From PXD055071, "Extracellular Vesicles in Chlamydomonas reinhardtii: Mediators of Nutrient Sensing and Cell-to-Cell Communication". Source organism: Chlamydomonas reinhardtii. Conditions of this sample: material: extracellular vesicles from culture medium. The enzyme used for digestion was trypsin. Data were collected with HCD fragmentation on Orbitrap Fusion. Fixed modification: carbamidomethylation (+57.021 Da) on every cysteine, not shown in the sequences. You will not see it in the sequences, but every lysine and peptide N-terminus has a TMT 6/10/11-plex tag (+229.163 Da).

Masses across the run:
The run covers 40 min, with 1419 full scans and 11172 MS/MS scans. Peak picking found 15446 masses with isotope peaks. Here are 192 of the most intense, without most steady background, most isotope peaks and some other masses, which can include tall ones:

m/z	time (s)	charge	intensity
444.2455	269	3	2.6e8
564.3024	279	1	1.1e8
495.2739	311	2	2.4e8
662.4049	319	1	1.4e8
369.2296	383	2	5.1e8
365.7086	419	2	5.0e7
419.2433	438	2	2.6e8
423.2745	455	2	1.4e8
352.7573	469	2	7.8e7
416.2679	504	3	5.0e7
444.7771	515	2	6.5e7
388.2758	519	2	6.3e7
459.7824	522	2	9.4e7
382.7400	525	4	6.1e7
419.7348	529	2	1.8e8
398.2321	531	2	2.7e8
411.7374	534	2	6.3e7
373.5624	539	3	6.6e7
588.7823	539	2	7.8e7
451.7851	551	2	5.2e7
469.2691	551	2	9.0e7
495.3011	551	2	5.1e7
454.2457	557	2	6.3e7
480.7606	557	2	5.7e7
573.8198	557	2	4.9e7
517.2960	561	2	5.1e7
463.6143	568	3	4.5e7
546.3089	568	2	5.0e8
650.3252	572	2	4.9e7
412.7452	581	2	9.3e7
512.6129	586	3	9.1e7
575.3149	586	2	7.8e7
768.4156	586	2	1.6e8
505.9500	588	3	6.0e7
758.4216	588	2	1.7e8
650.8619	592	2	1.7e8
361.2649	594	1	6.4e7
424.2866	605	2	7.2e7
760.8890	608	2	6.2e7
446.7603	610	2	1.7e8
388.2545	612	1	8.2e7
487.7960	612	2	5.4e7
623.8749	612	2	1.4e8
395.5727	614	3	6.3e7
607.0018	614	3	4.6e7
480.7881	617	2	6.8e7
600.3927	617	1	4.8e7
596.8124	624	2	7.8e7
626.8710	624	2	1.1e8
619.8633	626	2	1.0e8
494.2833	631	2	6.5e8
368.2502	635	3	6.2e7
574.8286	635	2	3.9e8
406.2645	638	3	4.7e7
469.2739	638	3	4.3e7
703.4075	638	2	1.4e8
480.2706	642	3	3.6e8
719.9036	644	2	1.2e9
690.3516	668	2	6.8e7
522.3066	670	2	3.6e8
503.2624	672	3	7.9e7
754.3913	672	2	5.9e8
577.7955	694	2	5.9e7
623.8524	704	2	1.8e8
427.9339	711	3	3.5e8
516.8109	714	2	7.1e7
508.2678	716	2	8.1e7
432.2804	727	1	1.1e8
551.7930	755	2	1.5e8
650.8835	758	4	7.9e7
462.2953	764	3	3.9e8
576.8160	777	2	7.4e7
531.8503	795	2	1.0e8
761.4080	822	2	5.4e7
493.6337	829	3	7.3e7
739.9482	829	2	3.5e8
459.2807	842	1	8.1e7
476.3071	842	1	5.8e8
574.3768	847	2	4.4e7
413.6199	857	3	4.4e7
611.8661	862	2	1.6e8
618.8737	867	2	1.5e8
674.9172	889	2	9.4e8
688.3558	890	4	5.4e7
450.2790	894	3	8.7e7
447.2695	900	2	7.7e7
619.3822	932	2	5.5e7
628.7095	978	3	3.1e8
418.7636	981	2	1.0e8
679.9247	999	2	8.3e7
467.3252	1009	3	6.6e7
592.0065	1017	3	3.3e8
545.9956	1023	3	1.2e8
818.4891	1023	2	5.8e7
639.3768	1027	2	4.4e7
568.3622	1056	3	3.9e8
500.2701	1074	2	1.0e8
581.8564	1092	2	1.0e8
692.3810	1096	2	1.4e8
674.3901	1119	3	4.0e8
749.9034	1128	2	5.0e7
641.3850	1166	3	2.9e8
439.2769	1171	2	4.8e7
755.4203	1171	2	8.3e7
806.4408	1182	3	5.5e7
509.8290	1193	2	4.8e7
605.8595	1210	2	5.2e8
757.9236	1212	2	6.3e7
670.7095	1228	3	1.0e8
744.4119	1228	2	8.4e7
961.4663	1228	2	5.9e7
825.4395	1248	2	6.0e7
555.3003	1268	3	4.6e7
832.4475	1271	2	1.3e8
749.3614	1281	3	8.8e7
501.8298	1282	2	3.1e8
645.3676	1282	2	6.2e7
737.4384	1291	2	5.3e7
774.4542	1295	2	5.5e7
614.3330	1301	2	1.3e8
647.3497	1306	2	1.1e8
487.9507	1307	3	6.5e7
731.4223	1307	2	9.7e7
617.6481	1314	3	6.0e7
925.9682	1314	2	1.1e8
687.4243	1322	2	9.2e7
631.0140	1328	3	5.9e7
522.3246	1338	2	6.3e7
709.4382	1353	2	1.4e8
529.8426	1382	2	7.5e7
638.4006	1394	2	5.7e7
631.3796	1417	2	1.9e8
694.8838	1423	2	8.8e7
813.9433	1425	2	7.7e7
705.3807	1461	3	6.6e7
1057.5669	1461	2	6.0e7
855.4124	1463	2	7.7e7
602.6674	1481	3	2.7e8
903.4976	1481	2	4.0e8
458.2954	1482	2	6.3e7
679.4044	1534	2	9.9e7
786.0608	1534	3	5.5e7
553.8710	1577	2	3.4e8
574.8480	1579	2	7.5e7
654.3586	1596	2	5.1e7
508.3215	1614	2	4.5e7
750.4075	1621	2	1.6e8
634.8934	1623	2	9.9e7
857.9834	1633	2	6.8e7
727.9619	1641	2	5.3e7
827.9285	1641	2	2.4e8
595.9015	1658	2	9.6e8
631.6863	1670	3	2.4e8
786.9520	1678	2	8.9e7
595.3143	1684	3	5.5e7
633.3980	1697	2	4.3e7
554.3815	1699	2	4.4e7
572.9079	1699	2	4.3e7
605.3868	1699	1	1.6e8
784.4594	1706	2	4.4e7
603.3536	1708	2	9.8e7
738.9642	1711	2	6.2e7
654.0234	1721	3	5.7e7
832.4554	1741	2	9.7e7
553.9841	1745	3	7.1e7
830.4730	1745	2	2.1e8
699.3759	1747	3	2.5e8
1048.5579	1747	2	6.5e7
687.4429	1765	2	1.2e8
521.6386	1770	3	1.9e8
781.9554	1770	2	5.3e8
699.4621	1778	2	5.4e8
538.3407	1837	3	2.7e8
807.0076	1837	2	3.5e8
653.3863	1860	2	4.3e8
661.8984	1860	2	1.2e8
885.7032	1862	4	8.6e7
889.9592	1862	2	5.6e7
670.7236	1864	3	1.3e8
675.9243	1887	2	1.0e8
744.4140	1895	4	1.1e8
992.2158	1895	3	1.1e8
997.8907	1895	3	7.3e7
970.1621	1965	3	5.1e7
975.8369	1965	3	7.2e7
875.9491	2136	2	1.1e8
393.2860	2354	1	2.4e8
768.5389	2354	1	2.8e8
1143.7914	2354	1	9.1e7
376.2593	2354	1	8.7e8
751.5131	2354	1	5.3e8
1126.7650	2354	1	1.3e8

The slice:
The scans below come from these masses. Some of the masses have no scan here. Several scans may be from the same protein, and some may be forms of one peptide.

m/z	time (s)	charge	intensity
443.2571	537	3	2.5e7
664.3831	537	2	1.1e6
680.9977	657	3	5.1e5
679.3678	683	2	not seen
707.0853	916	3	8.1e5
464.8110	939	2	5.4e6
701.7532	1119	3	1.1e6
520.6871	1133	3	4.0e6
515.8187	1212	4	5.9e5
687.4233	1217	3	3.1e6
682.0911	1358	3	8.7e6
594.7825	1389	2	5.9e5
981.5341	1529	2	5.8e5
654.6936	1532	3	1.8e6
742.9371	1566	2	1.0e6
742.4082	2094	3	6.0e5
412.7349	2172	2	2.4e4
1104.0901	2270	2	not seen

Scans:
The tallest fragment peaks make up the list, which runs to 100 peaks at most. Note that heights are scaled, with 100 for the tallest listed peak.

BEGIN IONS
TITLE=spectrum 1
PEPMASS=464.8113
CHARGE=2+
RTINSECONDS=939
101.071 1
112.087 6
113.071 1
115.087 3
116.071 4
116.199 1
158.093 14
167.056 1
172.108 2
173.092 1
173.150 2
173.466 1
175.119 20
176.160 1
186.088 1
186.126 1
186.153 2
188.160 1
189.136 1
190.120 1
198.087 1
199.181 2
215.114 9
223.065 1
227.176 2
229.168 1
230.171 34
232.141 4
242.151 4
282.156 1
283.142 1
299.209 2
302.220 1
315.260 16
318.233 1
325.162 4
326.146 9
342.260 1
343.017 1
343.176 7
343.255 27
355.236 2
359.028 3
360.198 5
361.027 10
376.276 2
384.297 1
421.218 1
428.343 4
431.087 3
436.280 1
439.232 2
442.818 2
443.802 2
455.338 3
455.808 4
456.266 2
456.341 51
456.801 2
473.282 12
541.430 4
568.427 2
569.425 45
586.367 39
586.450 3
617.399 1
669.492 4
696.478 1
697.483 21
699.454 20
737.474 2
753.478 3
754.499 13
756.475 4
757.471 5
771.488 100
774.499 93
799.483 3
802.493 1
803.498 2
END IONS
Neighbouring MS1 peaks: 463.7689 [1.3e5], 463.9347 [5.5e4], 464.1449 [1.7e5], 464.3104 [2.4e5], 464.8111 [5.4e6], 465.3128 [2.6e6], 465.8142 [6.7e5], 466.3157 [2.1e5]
Explained peaks: y1 = 175.119; y2 = 232.141; y4 = 360.198; y5 = 473.282; y6 = 586.367; b1 = 343.255; b2 = 456.341; b3 = 569.425; b5 = 697.483; b6 = 754.499; y1-NH3 = 158.093; y2-NH3 = 215.114; y4-NH3 = 343.176; a1 = 315.260; a2 = 428.343; a3 = 541.430; parent-H2O++ = 455.808; int. AGG = 186.088; int. LL-CO = 199.181; int. LL = 227.176; int. LAG = 242.151; int. LLAG = 355.236; immonium R-NH3 = 112.087; cleaved tag = 230.171
Candidate: ILLAGGR
Reliability: tentative, 40%
Competing matches: LLLAGGR, tentative, 40%; something unlisted, doubtful, 20%
I/L variants: identical fragment masses.
Source protein: ABC transporter domain-containing protein (CHLRE_04g220850v5, A0A2K3DU87), if the peptide is right

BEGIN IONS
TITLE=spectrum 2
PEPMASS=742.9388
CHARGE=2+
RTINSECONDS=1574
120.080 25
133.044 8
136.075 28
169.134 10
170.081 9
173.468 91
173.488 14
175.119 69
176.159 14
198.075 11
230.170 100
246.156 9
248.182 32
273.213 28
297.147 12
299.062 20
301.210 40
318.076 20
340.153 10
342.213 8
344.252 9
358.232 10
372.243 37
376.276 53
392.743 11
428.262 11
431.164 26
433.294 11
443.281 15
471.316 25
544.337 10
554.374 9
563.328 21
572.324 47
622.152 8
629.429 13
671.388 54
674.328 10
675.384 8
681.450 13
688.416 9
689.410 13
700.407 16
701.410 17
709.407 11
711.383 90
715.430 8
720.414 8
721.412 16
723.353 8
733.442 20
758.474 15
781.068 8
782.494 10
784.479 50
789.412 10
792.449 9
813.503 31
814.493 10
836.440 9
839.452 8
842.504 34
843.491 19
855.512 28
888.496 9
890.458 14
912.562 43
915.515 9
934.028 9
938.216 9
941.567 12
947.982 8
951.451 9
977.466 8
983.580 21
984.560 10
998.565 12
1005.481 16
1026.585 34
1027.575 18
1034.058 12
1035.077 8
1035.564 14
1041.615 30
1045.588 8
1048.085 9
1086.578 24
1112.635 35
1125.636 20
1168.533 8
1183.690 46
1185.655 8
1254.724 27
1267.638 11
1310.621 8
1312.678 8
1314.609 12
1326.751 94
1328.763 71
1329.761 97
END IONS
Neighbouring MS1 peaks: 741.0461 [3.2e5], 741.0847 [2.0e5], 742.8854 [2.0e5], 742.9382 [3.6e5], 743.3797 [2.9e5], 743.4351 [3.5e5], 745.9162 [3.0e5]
Explained peaks: y1 = 175.119; y2 = 246.156; y7 = 700.407; y8 = 813.503; y9 = 912.562; y10 = 1041.615; y11 = 1112.635; y12 = 1183.690; b1 = 301.210; b2 = 372.243; b3 = 443.281; b4 = 572.324; b5 = 671.388; b6 = 784.479; b7 = 855.512; b9 = 1026.585; b10 = 1125.636; y3-NH3 = 342.213; a1 = 273.213; a2 = 344.252; parent-H2O++ = 733.442; cleaved tag = 230.170; y7 M+1 = 701.410
Candidate: AAAEVLAGNVLAR as its M+1 isotope
Reliability: fairly confident, 90%
Competing matches: none in contention
Source protein: Uncharacterized protein (CHLRE_12g490250v5, A0A2K3D256)

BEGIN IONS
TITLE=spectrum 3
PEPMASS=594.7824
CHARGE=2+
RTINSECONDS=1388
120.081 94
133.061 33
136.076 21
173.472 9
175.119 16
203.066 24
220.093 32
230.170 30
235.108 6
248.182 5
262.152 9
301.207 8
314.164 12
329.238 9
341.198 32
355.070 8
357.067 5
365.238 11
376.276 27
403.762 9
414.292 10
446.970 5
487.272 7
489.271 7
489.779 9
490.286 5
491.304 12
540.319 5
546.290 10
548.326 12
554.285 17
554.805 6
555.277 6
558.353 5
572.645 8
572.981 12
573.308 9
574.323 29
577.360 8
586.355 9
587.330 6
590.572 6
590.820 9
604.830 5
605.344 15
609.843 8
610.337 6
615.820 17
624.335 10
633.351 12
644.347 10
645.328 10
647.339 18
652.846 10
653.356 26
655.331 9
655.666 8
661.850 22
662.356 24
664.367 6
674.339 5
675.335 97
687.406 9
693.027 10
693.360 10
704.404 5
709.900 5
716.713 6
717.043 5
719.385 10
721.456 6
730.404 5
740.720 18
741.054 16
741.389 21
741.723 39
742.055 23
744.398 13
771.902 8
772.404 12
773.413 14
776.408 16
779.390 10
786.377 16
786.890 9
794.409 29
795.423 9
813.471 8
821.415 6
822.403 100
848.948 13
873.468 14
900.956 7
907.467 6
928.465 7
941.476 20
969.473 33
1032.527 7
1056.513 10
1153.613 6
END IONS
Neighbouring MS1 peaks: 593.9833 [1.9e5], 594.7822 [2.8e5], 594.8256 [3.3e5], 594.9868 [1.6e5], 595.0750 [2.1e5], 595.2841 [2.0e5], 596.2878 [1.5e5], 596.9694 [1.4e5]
Explained peaks: y1 = 133.061; y2 = 220.093; b1 = 329.238; b2 = 489.271; b3 = 546.290; b4 = 675.335; b5 = 822.403; b6 = 969.473; b7 = 1056.513; y2-NH3 = 203.066; a4 = 647.339; a5 = 794.409; a6 = 941.476; immonium F = 120.081; cleaved tag = 230.170
Candidate: VCGEFFSN
Reliability: confident, 99%
Competing matches: none in contention
Source protein: Pherophorin-C1 protein (Q3HTK6)

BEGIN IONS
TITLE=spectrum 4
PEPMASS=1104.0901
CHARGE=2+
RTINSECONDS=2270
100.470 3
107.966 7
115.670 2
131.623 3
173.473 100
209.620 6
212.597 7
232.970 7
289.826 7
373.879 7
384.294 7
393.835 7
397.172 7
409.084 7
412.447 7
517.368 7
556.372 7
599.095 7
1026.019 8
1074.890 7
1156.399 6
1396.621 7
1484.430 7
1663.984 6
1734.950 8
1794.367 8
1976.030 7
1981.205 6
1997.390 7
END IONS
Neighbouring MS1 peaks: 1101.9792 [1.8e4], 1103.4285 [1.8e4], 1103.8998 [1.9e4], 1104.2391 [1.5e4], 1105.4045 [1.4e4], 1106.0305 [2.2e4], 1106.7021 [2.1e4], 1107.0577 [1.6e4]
Explained peaks: no ion series assigned
Candidate: unidentified

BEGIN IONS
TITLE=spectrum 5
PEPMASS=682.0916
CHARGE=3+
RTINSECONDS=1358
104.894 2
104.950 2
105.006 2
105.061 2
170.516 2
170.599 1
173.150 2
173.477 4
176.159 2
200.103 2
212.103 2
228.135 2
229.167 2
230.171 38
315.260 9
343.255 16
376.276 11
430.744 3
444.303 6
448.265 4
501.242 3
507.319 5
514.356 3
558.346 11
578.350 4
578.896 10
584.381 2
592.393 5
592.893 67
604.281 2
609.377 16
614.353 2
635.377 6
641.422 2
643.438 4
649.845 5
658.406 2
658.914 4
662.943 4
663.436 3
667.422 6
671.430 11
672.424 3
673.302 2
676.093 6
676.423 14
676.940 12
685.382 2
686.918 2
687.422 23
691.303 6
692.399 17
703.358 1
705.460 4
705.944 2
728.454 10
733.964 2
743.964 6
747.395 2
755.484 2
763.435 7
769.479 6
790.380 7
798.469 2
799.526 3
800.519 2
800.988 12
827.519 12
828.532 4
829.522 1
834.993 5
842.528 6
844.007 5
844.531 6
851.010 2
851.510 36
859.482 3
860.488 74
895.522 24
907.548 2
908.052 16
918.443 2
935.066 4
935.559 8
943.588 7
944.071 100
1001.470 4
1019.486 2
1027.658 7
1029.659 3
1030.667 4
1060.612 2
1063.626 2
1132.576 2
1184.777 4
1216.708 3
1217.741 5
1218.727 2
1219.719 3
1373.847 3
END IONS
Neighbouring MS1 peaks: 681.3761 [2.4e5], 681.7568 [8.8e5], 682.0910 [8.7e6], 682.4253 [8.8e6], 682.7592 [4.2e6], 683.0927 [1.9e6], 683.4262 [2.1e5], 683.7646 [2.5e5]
Explained peaks: y1 = 376.276; y2 = 507.319; y3 = 578.350; y4 = 635.377; y5 = 692.399; y6 = 763.435; y7 = 860.488; y7++ = 430.744; y8 = 1217.741; y8++ = 609.377; y9++ = 658.914; y10 = 1373.847; y10++ = 687.422; y11++ = 743.964; y12++ = 800.988; y13++ = 851.510; b1 = 343.255; b2 = 444.303; b3 = 558.346; b4 = 671.430; b5 = 728.454; b6 = 827.519; b7 = 1184.777; b7++ = 592.893; b8++ = 641.422; b9++ = 676.940; b11++ = 733.964; b12++ = 769.479; b13++ = 834.993; b7-NH3++ = 584.381; a1 = 315.260; a4 = 643.438; a6 = 799.526; parent-H2O+++ = 676.093; parent-NH3+++ = 676.423; int. NI = 228.135; int. GVK = 514.356; cleaved tag = 230.171
Candidate: ITNIGVKPAGGAMK
Reliability: confident, 99%
Competing matches: none in contention
Source protein: Pherophorin-C1 protein (Q3HTK6)

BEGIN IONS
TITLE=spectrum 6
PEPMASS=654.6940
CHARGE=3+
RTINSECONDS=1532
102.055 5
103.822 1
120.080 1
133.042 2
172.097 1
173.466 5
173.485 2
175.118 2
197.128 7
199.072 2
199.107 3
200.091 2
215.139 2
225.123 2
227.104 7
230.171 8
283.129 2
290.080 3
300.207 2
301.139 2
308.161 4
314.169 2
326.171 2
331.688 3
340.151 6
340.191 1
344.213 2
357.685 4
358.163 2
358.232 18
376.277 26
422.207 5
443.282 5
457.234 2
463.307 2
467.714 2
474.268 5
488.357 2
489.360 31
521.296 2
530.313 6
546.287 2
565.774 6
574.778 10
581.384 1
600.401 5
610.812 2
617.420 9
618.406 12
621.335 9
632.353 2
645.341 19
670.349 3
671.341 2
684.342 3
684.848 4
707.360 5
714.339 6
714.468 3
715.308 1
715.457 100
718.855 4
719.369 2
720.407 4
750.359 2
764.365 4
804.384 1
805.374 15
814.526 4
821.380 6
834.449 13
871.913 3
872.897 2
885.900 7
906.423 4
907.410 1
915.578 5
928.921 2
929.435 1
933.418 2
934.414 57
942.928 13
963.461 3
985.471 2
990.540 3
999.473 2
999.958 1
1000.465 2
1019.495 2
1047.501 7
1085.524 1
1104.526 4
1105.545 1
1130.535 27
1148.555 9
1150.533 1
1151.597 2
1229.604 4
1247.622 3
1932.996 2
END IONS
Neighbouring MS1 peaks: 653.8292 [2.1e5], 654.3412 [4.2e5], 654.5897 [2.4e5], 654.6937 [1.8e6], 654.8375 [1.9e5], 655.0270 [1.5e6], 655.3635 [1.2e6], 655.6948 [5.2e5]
Explained peaks: y1 = 376.277; y2 = 489.360; y3 = 618.406; y4 = 715.457; y4++ = 358.232; y5 = 814.526; y6 = 915.578; b1 = 344.213; b2 = 443.282; b3 = 530.313; b4 = 645.341; b5 = 805.374; b6 = 934.414; b7 = 1047.501; b8 = 1148.555; b9 = 1247.622; b8-H2O = 1130.535; b9-H2O = 1229.604; a6 = 906.423; int. VP = 197.128; int. PE-CO = 199.107; int. IT = 215.139; int. PE = 227.104; int. CE = 290.080; int. VPE-H2O = 308.161; int. VPE = 326.171; immonium E = 102.055; immonium C(cam) = 133.042; cleaved tag = 230.171
Candidate: NVSDCEITVPEIK
Reliability: confident, 99%
Competing matches: none in contention
Source protein: Large ribosomal subunit protein bL9c (CHLRE_12g556050v5, A0A2K3D5T7)

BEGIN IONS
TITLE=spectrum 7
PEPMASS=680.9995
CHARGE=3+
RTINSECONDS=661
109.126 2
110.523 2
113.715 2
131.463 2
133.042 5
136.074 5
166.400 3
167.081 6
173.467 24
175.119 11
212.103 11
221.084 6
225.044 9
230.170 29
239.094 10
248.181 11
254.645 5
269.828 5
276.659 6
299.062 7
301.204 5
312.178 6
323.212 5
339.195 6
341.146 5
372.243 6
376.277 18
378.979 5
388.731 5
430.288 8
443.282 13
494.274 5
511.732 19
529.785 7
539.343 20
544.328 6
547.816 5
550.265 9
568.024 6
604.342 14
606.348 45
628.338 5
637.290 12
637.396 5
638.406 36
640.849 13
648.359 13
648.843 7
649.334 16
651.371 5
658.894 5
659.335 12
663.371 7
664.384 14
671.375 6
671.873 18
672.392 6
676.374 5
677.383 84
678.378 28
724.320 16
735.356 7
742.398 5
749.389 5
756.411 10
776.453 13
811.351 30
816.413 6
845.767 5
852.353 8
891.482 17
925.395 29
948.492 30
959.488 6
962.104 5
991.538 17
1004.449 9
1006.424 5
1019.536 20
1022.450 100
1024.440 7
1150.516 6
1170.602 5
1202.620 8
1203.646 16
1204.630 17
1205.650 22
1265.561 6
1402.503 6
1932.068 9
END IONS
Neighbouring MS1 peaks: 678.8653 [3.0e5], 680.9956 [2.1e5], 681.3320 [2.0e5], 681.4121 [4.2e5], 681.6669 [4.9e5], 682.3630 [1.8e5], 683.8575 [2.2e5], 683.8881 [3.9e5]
Explained peaks: y1 = 175.119; y5 = 550.265; y6 = 637.290; y7 = 724.320; y8 = 811.351; y9 = 925.395; y10 = 1022.450; y10++ = 511.732; y12 = 1150.516; b1 = 301.204; b2 = 372.243; b3 = 443.282; b4 = 606.348; b5 = 677.383; b6 = 776.453; b7 = 891.482; b8 = 948.492; b9 = 1019.536; y10-H2O = 1004.449; a9 = 991.538; int. PN = 212.103; int. DGAP = 341.146; immonium Y = 136.074; cleaved tag = 230.170
Candidate: AAAYAVDGAPNSSSNSSSR
Reliability: confident, 99%
Competing matches: none in contention
Source protein: Protein ROOT HAIR DEFECTIVE 3 homolog (CHLRE_10g439600v5, A0A2K3DAF4)

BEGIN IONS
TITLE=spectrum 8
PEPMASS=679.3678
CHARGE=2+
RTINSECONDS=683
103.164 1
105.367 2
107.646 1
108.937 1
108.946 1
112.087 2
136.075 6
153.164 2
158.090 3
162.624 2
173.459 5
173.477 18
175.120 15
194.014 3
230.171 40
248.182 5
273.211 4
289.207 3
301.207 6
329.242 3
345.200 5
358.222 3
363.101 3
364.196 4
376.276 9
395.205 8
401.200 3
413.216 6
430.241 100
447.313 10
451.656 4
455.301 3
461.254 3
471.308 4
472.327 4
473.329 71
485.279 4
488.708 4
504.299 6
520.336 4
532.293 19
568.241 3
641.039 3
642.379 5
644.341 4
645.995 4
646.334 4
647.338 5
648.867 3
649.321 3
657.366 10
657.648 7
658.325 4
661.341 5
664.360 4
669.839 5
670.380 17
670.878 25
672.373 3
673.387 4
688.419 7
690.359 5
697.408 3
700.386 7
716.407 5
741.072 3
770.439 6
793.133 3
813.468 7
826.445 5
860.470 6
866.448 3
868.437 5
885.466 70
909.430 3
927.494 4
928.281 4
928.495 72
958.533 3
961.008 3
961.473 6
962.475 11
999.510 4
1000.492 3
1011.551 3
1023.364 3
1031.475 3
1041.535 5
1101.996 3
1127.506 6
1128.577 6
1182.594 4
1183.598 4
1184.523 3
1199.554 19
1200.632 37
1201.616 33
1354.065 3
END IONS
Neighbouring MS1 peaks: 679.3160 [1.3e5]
Explained peaks: y1 = 175.120; y4 = 430.241; y8 = 826.445; y11 = 1041.535; b3 = 461.254; b4 = 532.293; b6 = 700.386; b7 = 813.468; b8 = 928.495; y1-NH3 = 158.090; y4-NH3 = 413.216; a1 = 289.207; a4 = 504.299; immonium R-NH3 = 112.087; cleaved tag = 230.171
Candidate: SSGAPALDPASR
Reliability: confident, 98%
Competing matches: none in contention
Source protein: Uncharacterized protein (CHLRE_01g001100v5, A0A2K3E4N7)

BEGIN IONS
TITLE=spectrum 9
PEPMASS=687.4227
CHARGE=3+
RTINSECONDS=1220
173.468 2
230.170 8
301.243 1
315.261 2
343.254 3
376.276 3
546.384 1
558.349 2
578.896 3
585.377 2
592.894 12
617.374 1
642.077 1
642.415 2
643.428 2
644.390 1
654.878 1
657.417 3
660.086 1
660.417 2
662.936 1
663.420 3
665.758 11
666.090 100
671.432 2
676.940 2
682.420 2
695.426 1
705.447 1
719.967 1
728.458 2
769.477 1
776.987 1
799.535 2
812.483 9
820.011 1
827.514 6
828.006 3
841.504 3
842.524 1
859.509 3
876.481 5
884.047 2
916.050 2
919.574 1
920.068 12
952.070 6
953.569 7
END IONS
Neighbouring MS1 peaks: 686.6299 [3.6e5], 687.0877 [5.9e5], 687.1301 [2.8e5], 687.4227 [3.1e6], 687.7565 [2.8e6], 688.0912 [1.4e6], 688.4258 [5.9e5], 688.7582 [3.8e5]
Compared with scan 5, the neutral mass is about 15.99 Da heavier. The peaks in common include that scan's b3, b4, b5, b6, b7++, b9++, b12++ and y1. Shifted by that mass, divided by the ion's charge: scan 5's y7 to 876.481, y8++ to 617.374, y10++ to 695.426, y13++ to 859.509.
Explained peaks: y1 = 376.276; y7 = 876.481; y8++ = 617.374; y10++ = 695.426; y13++ = 859.509; b1 = 343.254; b3 = 558.349; b4 = 671.432; b5 = 728.458; b6 = 827.514; b7++ = 592.894; b9++ = 676.940; b10++ = 705.447; b12++ = 769.477; y5-CH4SO = 644.390; y7-CH4SO = 812.483; y8-CH4SO++ = 585.377; y10-CH4SO++ = 663.420; a1 = 315.261; parent-CH4SO+++ = 666.090; cleaved tag = 230.170
Candidate: ITNIGVKPAGGAM(+15.99)K
Reliability: confident, 99%
Competing matches: none in contention
Source protein: Pherophorin-C1 protein (Q3HTK6)

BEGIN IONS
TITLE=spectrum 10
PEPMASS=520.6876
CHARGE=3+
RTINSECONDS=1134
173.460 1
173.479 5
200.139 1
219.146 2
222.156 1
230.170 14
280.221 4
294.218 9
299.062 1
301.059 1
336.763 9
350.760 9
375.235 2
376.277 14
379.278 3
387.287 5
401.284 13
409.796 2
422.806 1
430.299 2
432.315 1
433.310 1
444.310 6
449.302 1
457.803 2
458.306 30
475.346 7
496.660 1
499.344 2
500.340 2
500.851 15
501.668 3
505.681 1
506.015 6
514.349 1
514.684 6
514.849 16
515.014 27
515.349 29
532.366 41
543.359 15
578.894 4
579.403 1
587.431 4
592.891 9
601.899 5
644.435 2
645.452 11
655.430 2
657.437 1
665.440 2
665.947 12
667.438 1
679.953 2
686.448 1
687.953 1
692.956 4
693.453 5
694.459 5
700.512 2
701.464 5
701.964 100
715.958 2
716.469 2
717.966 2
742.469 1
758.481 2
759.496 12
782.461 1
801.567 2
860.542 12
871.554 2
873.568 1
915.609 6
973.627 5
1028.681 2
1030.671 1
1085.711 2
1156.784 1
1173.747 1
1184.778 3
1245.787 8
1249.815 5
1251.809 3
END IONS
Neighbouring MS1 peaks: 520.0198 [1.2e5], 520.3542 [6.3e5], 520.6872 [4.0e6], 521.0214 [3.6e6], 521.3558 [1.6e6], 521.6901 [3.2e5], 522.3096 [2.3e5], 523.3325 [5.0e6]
Explained peaks: y1 = 376.277; y2 = 475.346; y3 = 532.366; y4 = 645.452; y5 = 759.496; y6 = 860.542; y7 = 973.627; b1 = 587.431; b1++ = 294.218; b2 = 700.512; b2++ = 350.760; b3 = 801.567; b3++ = 401.284; b4 = 915.609; b4++ = 458.306; b5 = 1028.681; b5++ = 514.849; b6 = 1085.711; b6++ = 543.359; b7 = 1184.778; b7++ = 592.891; y5-NH3 = 742.469; b4-H2O++ = 449.302; a7 = 1156.784; parent-H2O+++ = 514.684; parent-NH3+++ = 515.014; cleaved tag = 230.170; parent-NH3+++ M+1 = 515.349
Candidate: KITNIGVK
Reliability: confident, 99%
Competing matches: none in contention
Source protein: Pherophorin-C1 protein (Q3HTK6)

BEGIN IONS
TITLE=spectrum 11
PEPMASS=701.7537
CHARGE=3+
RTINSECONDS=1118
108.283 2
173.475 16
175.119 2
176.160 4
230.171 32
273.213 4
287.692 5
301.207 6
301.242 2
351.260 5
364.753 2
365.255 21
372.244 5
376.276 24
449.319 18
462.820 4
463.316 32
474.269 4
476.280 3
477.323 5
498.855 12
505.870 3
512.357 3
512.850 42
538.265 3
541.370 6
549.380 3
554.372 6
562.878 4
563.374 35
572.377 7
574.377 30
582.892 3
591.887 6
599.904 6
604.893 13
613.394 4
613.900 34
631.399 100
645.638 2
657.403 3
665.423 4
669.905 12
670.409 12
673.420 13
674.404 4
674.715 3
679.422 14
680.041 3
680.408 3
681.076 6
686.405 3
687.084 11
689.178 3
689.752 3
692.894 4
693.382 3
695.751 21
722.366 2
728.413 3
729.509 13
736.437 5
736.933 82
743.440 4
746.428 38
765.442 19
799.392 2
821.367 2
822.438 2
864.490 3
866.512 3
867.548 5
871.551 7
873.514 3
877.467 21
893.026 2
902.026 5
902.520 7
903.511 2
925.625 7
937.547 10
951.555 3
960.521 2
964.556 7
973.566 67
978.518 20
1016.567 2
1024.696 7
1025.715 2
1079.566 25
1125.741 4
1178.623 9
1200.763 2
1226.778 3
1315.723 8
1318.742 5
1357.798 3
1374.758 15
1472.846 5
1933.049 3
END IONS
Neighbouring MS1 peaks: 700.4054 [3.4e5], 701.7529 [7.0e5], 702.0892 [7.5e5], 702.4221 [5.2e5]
Explained peaks: y1 = 376.276; y2 = 477.323; y3 = 574.377; y3++ = 287.692; y4 = 631.399; y5 = 746.428; y6 = 877.467; y7 = 978.518; y8 = 1079.566; y9 = 1178.623; y11 = 1374.758; y12++ = 866.512; y13++ = 902.026; b1 = 301.207; b2 = 372.244; b3 = 729.509; b3++ = 365.255; b5 = 925.625; b5++ = 463.316; b6 = 1024.696; b6++ = 512.850; b7 = 1125.741; b7++ = 563.374; b8 = 1226.778; b8++ = 613.900; b9++ = 679.422; b10 = 1472.846; b10++ = 736.933; b11++ = 765.442; b13++ = 864.490; y4-H2O = 613.394; y5-H2O = 728.413; y13-H2O++ = 893.026; b7-H2O++ = 554.372; b8-H2O++ = 604.893; b9-H2O++ = 670.409; a1 = 273.213; parent-H2O+++ = 695.751; cleaved tag = 230.171; y13++ M+1 = 902.520
Candidate: AAKPVVTTMDGPTK
Reliability: confident, 99%
Competing matches: none in contention
Source protein: Pherophorin-C1 protein (Q3HTK6)

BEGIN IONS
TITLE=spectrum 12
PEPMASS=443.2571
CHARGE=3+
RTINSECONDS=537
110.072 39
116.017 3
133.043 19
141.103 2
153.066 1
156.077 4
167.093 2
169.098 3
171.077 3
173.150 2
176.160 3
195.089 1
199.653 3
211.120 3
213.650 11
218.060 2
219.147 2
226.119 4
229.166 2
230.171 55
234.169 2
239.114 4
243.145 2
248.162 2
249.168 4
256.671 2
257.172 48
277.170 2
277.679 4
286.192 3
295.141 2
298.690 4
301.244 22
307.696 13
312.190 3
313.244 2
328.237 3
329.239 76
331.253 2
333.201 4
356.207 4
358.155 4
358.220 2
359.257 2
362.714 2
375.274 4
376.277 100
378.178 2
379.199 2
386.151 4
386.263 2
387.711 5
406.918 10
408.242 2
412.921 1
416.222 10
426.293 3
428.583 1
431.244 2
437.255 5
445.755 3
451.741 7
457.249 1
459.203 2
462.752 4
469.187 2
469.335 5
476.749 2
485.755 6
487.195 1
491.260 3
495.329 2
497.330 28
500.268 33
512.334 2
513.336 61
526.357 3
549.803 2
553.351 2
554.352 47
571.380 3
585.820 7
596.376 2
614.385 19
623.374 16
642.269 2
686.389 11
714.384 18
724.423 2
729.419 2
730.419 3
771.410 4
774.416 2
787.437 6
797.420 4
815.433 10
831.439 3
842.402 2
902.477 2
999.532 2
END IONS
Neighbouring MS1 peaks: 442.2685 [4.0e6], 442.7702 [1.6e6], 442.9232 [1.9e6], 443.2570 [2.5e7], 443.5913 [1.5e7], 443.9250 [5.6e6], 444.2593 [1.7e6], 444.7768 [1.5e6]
Explained peaks: y1 = 376.277; y2 = 513.336; y2++ = 257.172; y3 = 614.385; y3++ = 307.696; y4 = 774.416; y4++ = 387.711; y5 = 831.439; y5++ = 416.222; y6 = 902.477; y6++ = 451.741; y7 = 999.532; y7++ = 500.268; b1 = 329.239; b2 = 426.293; b3 = 497.330; b4 = 554.352; b5 = 714.384; b6 = 815.433; b7++ = 476.749; y2-H2O = 495.329; y3-H2O = 596.376; y3-H2O++ = 298.690; y4-NH3++ = 379.199; y7-H2O++ = 491.260; b6-H2O = 797.420; a1 = 301.244; a3 = 469.335; a4 = 526.357; a5 = 686.389; a6 = 787.437; parent-H2O+++ = 437.255; int. PA-CO = 141.103; int. PA = 169.098; int. TH-CO = 211.120; int. GC = 218.060; int. PAG = 226.119; int. TH = 239.114; int. PAGC = 386.151; int. PAGCT = 487.195; immonium H = 110.072; immonium C(cam) = 133.043; cleaved tag = 230.171
Candidate: VPAGCTHK
Reliability: confident, 99%
Competing matches: none in contention
Source protein: Pherophorin-C1 protein (Q3HTK6)

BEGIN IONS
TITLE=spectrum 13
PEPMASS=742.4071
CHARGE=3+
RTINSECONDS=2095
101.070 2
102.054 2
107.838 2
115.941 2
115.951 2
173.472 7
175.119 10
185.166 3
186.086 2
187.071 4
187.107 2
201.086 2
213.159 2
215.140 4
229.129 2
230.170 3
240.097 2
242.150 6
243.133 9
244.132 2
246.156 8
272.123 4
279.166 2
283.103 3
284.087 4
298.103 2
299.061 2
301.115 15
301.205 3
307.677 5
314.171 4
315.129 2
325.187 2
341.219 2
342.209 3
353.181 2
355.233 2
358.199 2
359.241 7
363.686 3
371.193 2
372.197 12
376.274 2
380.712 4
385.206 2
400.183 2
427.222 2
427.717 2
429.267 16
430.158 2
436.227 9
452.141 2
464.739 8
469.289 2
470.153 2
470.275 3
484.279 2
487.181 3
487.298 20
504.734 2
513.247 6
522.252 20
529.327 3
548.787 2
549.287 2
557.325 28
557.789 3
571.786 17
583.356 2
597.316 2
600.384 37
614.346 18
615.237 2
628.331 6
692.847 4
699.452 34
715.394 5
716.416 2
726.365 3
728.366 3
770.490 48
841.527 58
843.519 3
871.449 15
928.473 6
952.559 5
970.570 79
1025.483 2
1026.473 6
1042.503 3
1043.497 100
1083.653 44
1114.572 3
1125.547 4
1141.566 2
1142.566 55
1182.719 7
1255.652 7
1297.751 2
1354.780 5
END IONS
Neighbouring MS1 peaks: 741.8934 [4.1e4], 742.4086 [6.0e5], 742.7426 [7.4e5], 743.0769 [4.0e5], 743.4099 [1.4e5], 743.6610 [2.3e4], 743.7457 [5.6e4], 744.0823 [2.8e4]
Explained peaks: y1 = 175.119; y2 = 246.156; y3 = 359.241; y4 = 487.298; y5 = 600.384; y6 = 699.452; y7 = 770.490; y8 = 841.527; y9 = 970.570; y10 = 1083.653; y11 = 1182.719; y12 = 1297.751; y13 = 1354.780; b1 = 301.205; b2 = 429.267; b3 = 557.325; b4 = 614.346; b6 = 871.449; b7 = 928.473; b8 = 1043.497; b9 = 1142.566; b10 = 1255.652; y2-NH3 = 229.129; y4-H2O = 469.289; y4-NH3 = 470.275; y5-NH3 = 583.356; y9-H2O = 952.559; b4-NH3 = 597.316; b5-NH3 = 726.365; b8-H2O = 1025.483; b8-NH3 = 1026.473; b9-NH3 = 1125.547; a3 = 529.327; a9 = 1114.572; int. VI-CO = 185.166; int. QG = 186.086; int. GE = 187.071; int. EA = 201.086; int. VI = 213.159; int. IE-CO = 215.140; int. LQ = 242.150; int. IE = 243.133; int. GDV = 272.123; int. QGD = 301.115; int. IEA = 314.171; int. QGE = 315.129; int. VLQ = 341.219; int. LQL = 355.233; int. EAAV = 371.193; int. GDVI = 385.206; int. QGDV = 400.183; int. EQGD = 430.158; immonium Q = 101.070; immonium E = 102.054; cleaved tag = 230.170
Candidate: AQQGEQGDVIEAAVLQLAR
Reliability: confident, 99%
Competing matches: none in contention
Source protein: Protein ROOT HAIR DEFECTIVE 3 homolog (CHLRE_10g439600v5, A0A2K3DAF4)

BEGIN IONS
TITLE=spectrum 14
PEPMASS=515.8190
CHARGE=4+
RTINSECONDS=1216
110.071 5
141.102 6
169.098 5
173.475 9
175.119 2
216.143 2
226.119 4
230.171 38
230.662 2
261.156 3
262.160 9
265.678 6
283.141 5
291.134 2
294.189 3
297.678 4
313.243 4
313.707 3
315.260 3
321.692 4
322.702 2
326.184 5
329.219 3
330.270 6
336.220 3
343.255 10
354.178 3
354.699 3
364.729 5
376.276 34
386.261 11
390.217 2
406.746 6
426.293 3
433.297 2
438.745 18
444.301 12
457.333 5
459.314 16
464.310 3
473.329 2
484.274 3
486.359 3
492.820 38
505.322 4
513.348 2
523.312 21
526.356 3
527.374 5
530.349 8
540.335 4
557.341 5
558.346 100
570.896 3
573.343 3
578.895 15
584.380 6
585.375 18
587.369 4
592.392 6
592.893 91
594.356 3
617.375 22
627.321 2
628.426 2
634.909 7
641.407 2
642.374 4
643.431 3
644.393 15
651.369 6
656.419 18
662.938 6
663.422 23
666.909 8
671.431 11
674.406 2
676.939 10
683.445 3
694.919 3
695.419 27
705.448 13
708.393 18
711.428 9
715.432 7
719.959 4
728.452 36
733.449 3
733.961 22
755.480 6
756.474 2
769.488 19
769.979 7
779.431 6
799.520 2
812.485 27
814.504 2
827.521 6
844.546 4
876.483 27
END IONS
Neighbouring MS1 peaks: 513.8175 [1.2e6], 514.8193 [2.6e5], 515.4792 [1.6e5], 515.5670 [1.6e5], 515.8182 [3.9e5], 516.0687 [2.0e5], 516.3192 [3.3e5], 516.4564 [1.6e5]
The same neutral mass as scan 9, in a different charge state and at about the same time. The peaks in common include scan 9's b6, b7++, b9++, b10++, y1, y7, y8++ and y10++.
Explained peaks: y1 = 376.276; y2 = 523.312; y2++ = 262.160; y3++ = 297.678; y4 = 651.369; y5 = 708.393; y5++ = 354.699; y6 = 779.431; y6++ = 390.217; y7 = 876.483; y7++ = 438.745; y8++ = 617.375; y9++ = 666.909; y10++ = 695.419; y13+++ = 573.343; b1 = 343.255; b2 = 444.301; b3 = 558.346; b4 = 671.431; b5 = 728.452; b6 = 827.521; b7++ = 592.893; b9++ = 676.939; b10++ = 705.448; b11++ = 733.961; y2-CH4SO = 459.314; y3-CH4SO++ = 265.678; y4-CH4SO = 587.369; y5-CH4SO = 644.393; y5-CH4SO++ = 322.702; y6-CH4SO = 715.432; y7-CH4SO = 812.485; y7-CH4SO++ = 406.746; y8-CH4SO++ = 585.375; y9-CH4SO++ = 634.909; y10-CH4SO++ = 663.422; b2-H2O = 426.293; b3-H2O = 540.335; b5-NH3 = 711.428; b7-NH3++ = 584.380; a1 = 315.260; a3 = 530.349; a4 = 643.431; a6 = 799.520; int. PA-CO = 141.102; int. PA = 169.098; int. PAG = 226.119; int. PAGG = 283.141; int. PAGGA = 354.178; int. VK = 457.333; int. KPA = 526.356; cleaved tag = 230.171
Candidate: ITNIGVKPAGGAM(+15.99)K
Reliability: confident, 99%
Competing matches: none in contention
Source protein: Pherophorin-C1 protein (Q3HTK6)

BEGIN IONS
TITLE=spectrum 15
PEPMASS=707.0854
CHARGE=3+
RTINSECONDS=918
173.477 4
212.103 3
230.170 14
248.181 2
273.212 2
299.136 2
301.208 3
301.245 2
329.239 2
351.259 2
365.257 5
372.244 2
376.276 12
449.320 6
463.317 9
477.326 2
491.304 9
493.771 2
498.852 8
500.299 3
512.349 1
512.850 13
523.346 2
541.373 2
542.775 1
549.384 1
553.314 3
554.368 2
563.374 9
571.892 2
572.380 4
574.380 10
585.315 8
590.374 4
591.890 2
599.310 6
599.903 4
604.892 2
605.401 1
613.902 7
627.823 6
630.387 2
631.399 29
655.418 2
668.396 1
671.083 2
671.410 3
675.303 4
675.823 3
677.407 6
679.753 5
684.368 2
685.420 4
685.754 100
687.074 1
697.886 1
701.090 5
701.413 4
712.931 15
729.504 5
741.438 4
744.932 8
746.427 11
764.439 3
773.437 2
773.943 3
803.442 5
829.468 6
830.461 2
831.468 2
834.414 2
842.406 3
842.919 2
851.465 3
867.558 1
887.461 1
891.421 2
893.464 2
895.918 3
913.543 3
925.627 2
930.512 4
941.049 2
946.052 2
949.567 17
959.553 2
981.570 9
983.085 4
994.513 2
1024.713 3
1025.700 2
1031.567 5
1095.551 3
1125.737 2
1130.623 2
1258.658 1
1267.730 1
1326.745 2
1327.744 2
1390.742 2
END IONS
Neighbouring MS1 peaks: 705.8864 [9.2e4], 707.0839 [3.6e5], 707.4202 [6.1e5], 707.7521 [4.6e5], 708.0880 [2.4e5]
Against scan 11, the neutral mass is about 16.00 Da heavier. The peaks in common include that scan's b7, b7++, b8++, y1, y2, y3, y4 and y5. Shifted by that mass, divided by the ion's charge: that scan's b10++ to 744.932, b11++ to 773.437, y6 to 893.464, y7 to 994.513, y8 to 1095.551.
Explained peaks: y1 = 376.276; y2 = 477.326; y3 = 574.380; y4 = 631.399; y5 = 746.427; y6 = 893.464; y7 = 994.513; y8 = 1095.551; y11 = 1390.742; b1 = 301.208; b2 = 372.244; b3 = 729.504; b3++ = 365.257; b5 = 925.627; b5++ = 463.317; b6++ = 512.850; b7 = 1125.737; b7++ = 563.374; b8++ = 613.902; b10++ = 744.932; b11++ = 773.437; y6-CH4SO = 829.468; y7-CH4SO = 930.512; y9-CH4SO = 1130.623; y11-CH4SO = 1326.745; b7-H2O++ = 554.368; b8-H2O++ = 604.892; b11-H2O++ = 764.439; a1 = 273.212; parent-CH4SO+++ = 685.754; parent-H2O+++ = 701.090; parent-NH3+++ = 701.413; cleaved tag = 230.170; b11++ M+1 = 773.943; y11-CH4SO M+1 = 1327.744
Candidate: AAKPVVTTM(+15.99)DGPTK
Reliability: confident, 99%
Competing matches: none in contention
Source protein: Pherophorin-C1 protein (Q3HTK6)

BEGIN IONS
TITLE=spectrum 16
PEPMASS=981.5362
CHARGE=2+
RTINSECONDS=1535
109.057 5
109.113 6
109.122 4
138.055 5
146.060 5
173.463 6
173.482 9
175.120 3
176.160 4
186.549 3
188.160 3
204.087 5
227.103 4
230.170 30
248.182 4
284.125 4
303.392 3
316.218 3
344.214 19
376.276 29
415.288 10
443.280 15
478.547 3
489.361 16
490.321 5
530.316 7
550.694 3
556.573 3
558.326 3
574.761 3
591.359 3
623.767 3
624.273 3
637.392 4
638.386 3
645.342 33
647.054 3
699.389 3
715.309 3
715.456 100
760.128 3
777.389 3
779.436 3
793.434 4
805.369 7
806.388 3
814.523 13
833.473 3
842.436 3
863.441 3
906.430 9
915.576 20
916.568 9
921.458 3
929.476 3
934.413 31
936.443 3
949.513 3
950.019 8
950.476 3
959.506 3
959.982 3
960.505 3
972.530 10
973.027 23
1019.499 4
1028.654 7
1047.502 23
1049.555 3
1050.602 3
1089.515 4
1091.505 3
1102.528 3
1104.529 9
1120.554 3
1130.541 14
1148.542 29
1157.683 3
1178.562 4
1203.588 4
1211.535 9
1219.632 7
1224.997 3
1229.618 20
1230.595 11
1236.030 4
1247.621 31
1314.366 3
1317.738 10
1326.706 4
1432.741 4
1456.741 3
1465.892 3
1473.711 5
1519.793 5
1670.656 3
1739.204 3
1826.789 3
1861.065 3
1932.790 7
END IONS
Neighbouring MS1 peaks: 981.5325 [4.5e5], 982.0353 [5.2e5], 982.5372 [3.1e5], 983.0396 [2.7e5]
The same neutral mass as scan 6, at another charge and at about the same time. Recurring here: that scan's b7, b8, b9, y1, y2, y4, y5 and y6.
Explained peaks: y1 = 376.276; y2 = 489.361; y4 = 715.456; y5 = 814.523; y6 = 915.576; y7 = 1028.654; y8 = 1157.683; y9 = 1317.738; y10 = 1432.741; y11 = 1519.793; b1 = 344.214; b2 = 443.280; b3 = 530.316; b4 = 645.342; b5 = 805.369; b6 = 934.413; b7 = 1047.502; b8 = 1148.542; b9 = 1247.621; b11 = 1473.711; b8-H2O = 1130.541; b9-H2O = 1229.618; b9-NH3 = 1230.595; a1 = 316.218; a2 = 415.288; a7 = 1019.499; a8 = 1120.554; parent-H2O++ = 972.530; parent-NH3++ = 973.027; int. PE = 227.103; cleaved tag = 230.170
Candidate: NVSDCEITVPEIK
Reliability: confident, 99%
Competing matches: none in contention
Source protein: Large ribosomal subunit protein bL9c (CHLRE_12g556050v5, A0A2K3D5T7)

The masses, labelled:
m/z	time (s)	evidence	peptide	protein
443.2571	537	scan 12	VPAGCTHK	Pherophorin-C1 protein (Q3HTK6)
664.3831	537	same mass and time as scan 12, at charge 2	VPAGCTHK	Pherophorin-C1 protein (Q3HTK6)
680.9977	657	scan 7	AAAYAVDGAPNSSSNSSSR	Protein ROOT HAIR DEFECTIVE 3 homolog (A0A2K3DAF4)
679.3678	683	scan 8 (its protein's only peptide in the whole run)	SSGAPALDPASR	Uncharacterized protein (A0A2K3E4N7) (rests on one peptide)
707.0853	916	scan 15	AAKPVVTTM(+15.99)DGPTK	Pherophorin-C1 protein (Q3HTK6)
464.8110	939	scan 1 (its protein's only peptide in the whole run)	ILLAGGR (only a guess)	ABC transporter domain-containing protein (A0A2K3DU87), if the peptide is right (rests on one peptide)
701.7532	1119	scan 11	AAKPVVTTMDGPTK	Pherophorin-C1 protein (Q3HTK6)
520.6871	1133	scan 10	KITNIGVK	Pherophorin-C1 protein (Q3HTK6)
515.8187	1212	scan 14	ITNIGVKPAGGAM(+15.99)K	Pherophorin-C1 protein (Q3HTK6)
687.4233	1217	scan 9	ITNIGVKPAGGAM(+15.99)K	Pherophorin-C1 protein (Q3HTK6)
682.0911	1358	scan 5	ITNIGVKPAGGAMK	Pherophorin-C1 protein (Q3HTK6)
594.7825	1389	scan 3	VCGEFFSN	Pherophorin-C1 protein (Q3HTK6)
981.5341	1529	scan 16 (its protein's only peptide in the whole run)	NVSDCEITVPEIK	Large ribosomal subunit protein bL9c (A0A2K3D5T7) (rests on one peptide)
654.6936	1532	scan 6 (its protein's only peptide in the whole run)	NVSDCEITVPEIK	Large ribosomal subunit protein bL9c (A0A2K3D5T7) (rests on one peptide)
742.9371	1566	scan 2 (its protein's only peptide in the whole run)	AAAEVLAGNVLAR as its M+1 isotope	Uncharacterized protein (A0A2K3D256) (rests on one peptide)
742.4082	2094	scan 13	AQQGEQGDVIEAAVLQLAR	Protein ROOT HAIR DEFECTIVE 3 homolog (A0A2K3DAF4)
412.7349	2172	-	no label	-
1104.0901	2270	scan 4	no label	-

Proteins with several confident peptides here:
- Scans 3, 5, 9, 10, 11, 12, 14 and 15: 5 peptides of Pherophorin-C1 protein (Q3HTK6). These scans cover residues 62-69, 507-514, 598-611 and 652-666 of its 738 residues.
- Scans 7 and 13: 2 peptides of Protein ROOT HAIR DEFECTIVE 3 homolog (CHLRE_10g439600v5, A0A2K3DAF4). These scans cover residues 607-625 and 820-838 of its 882 residues.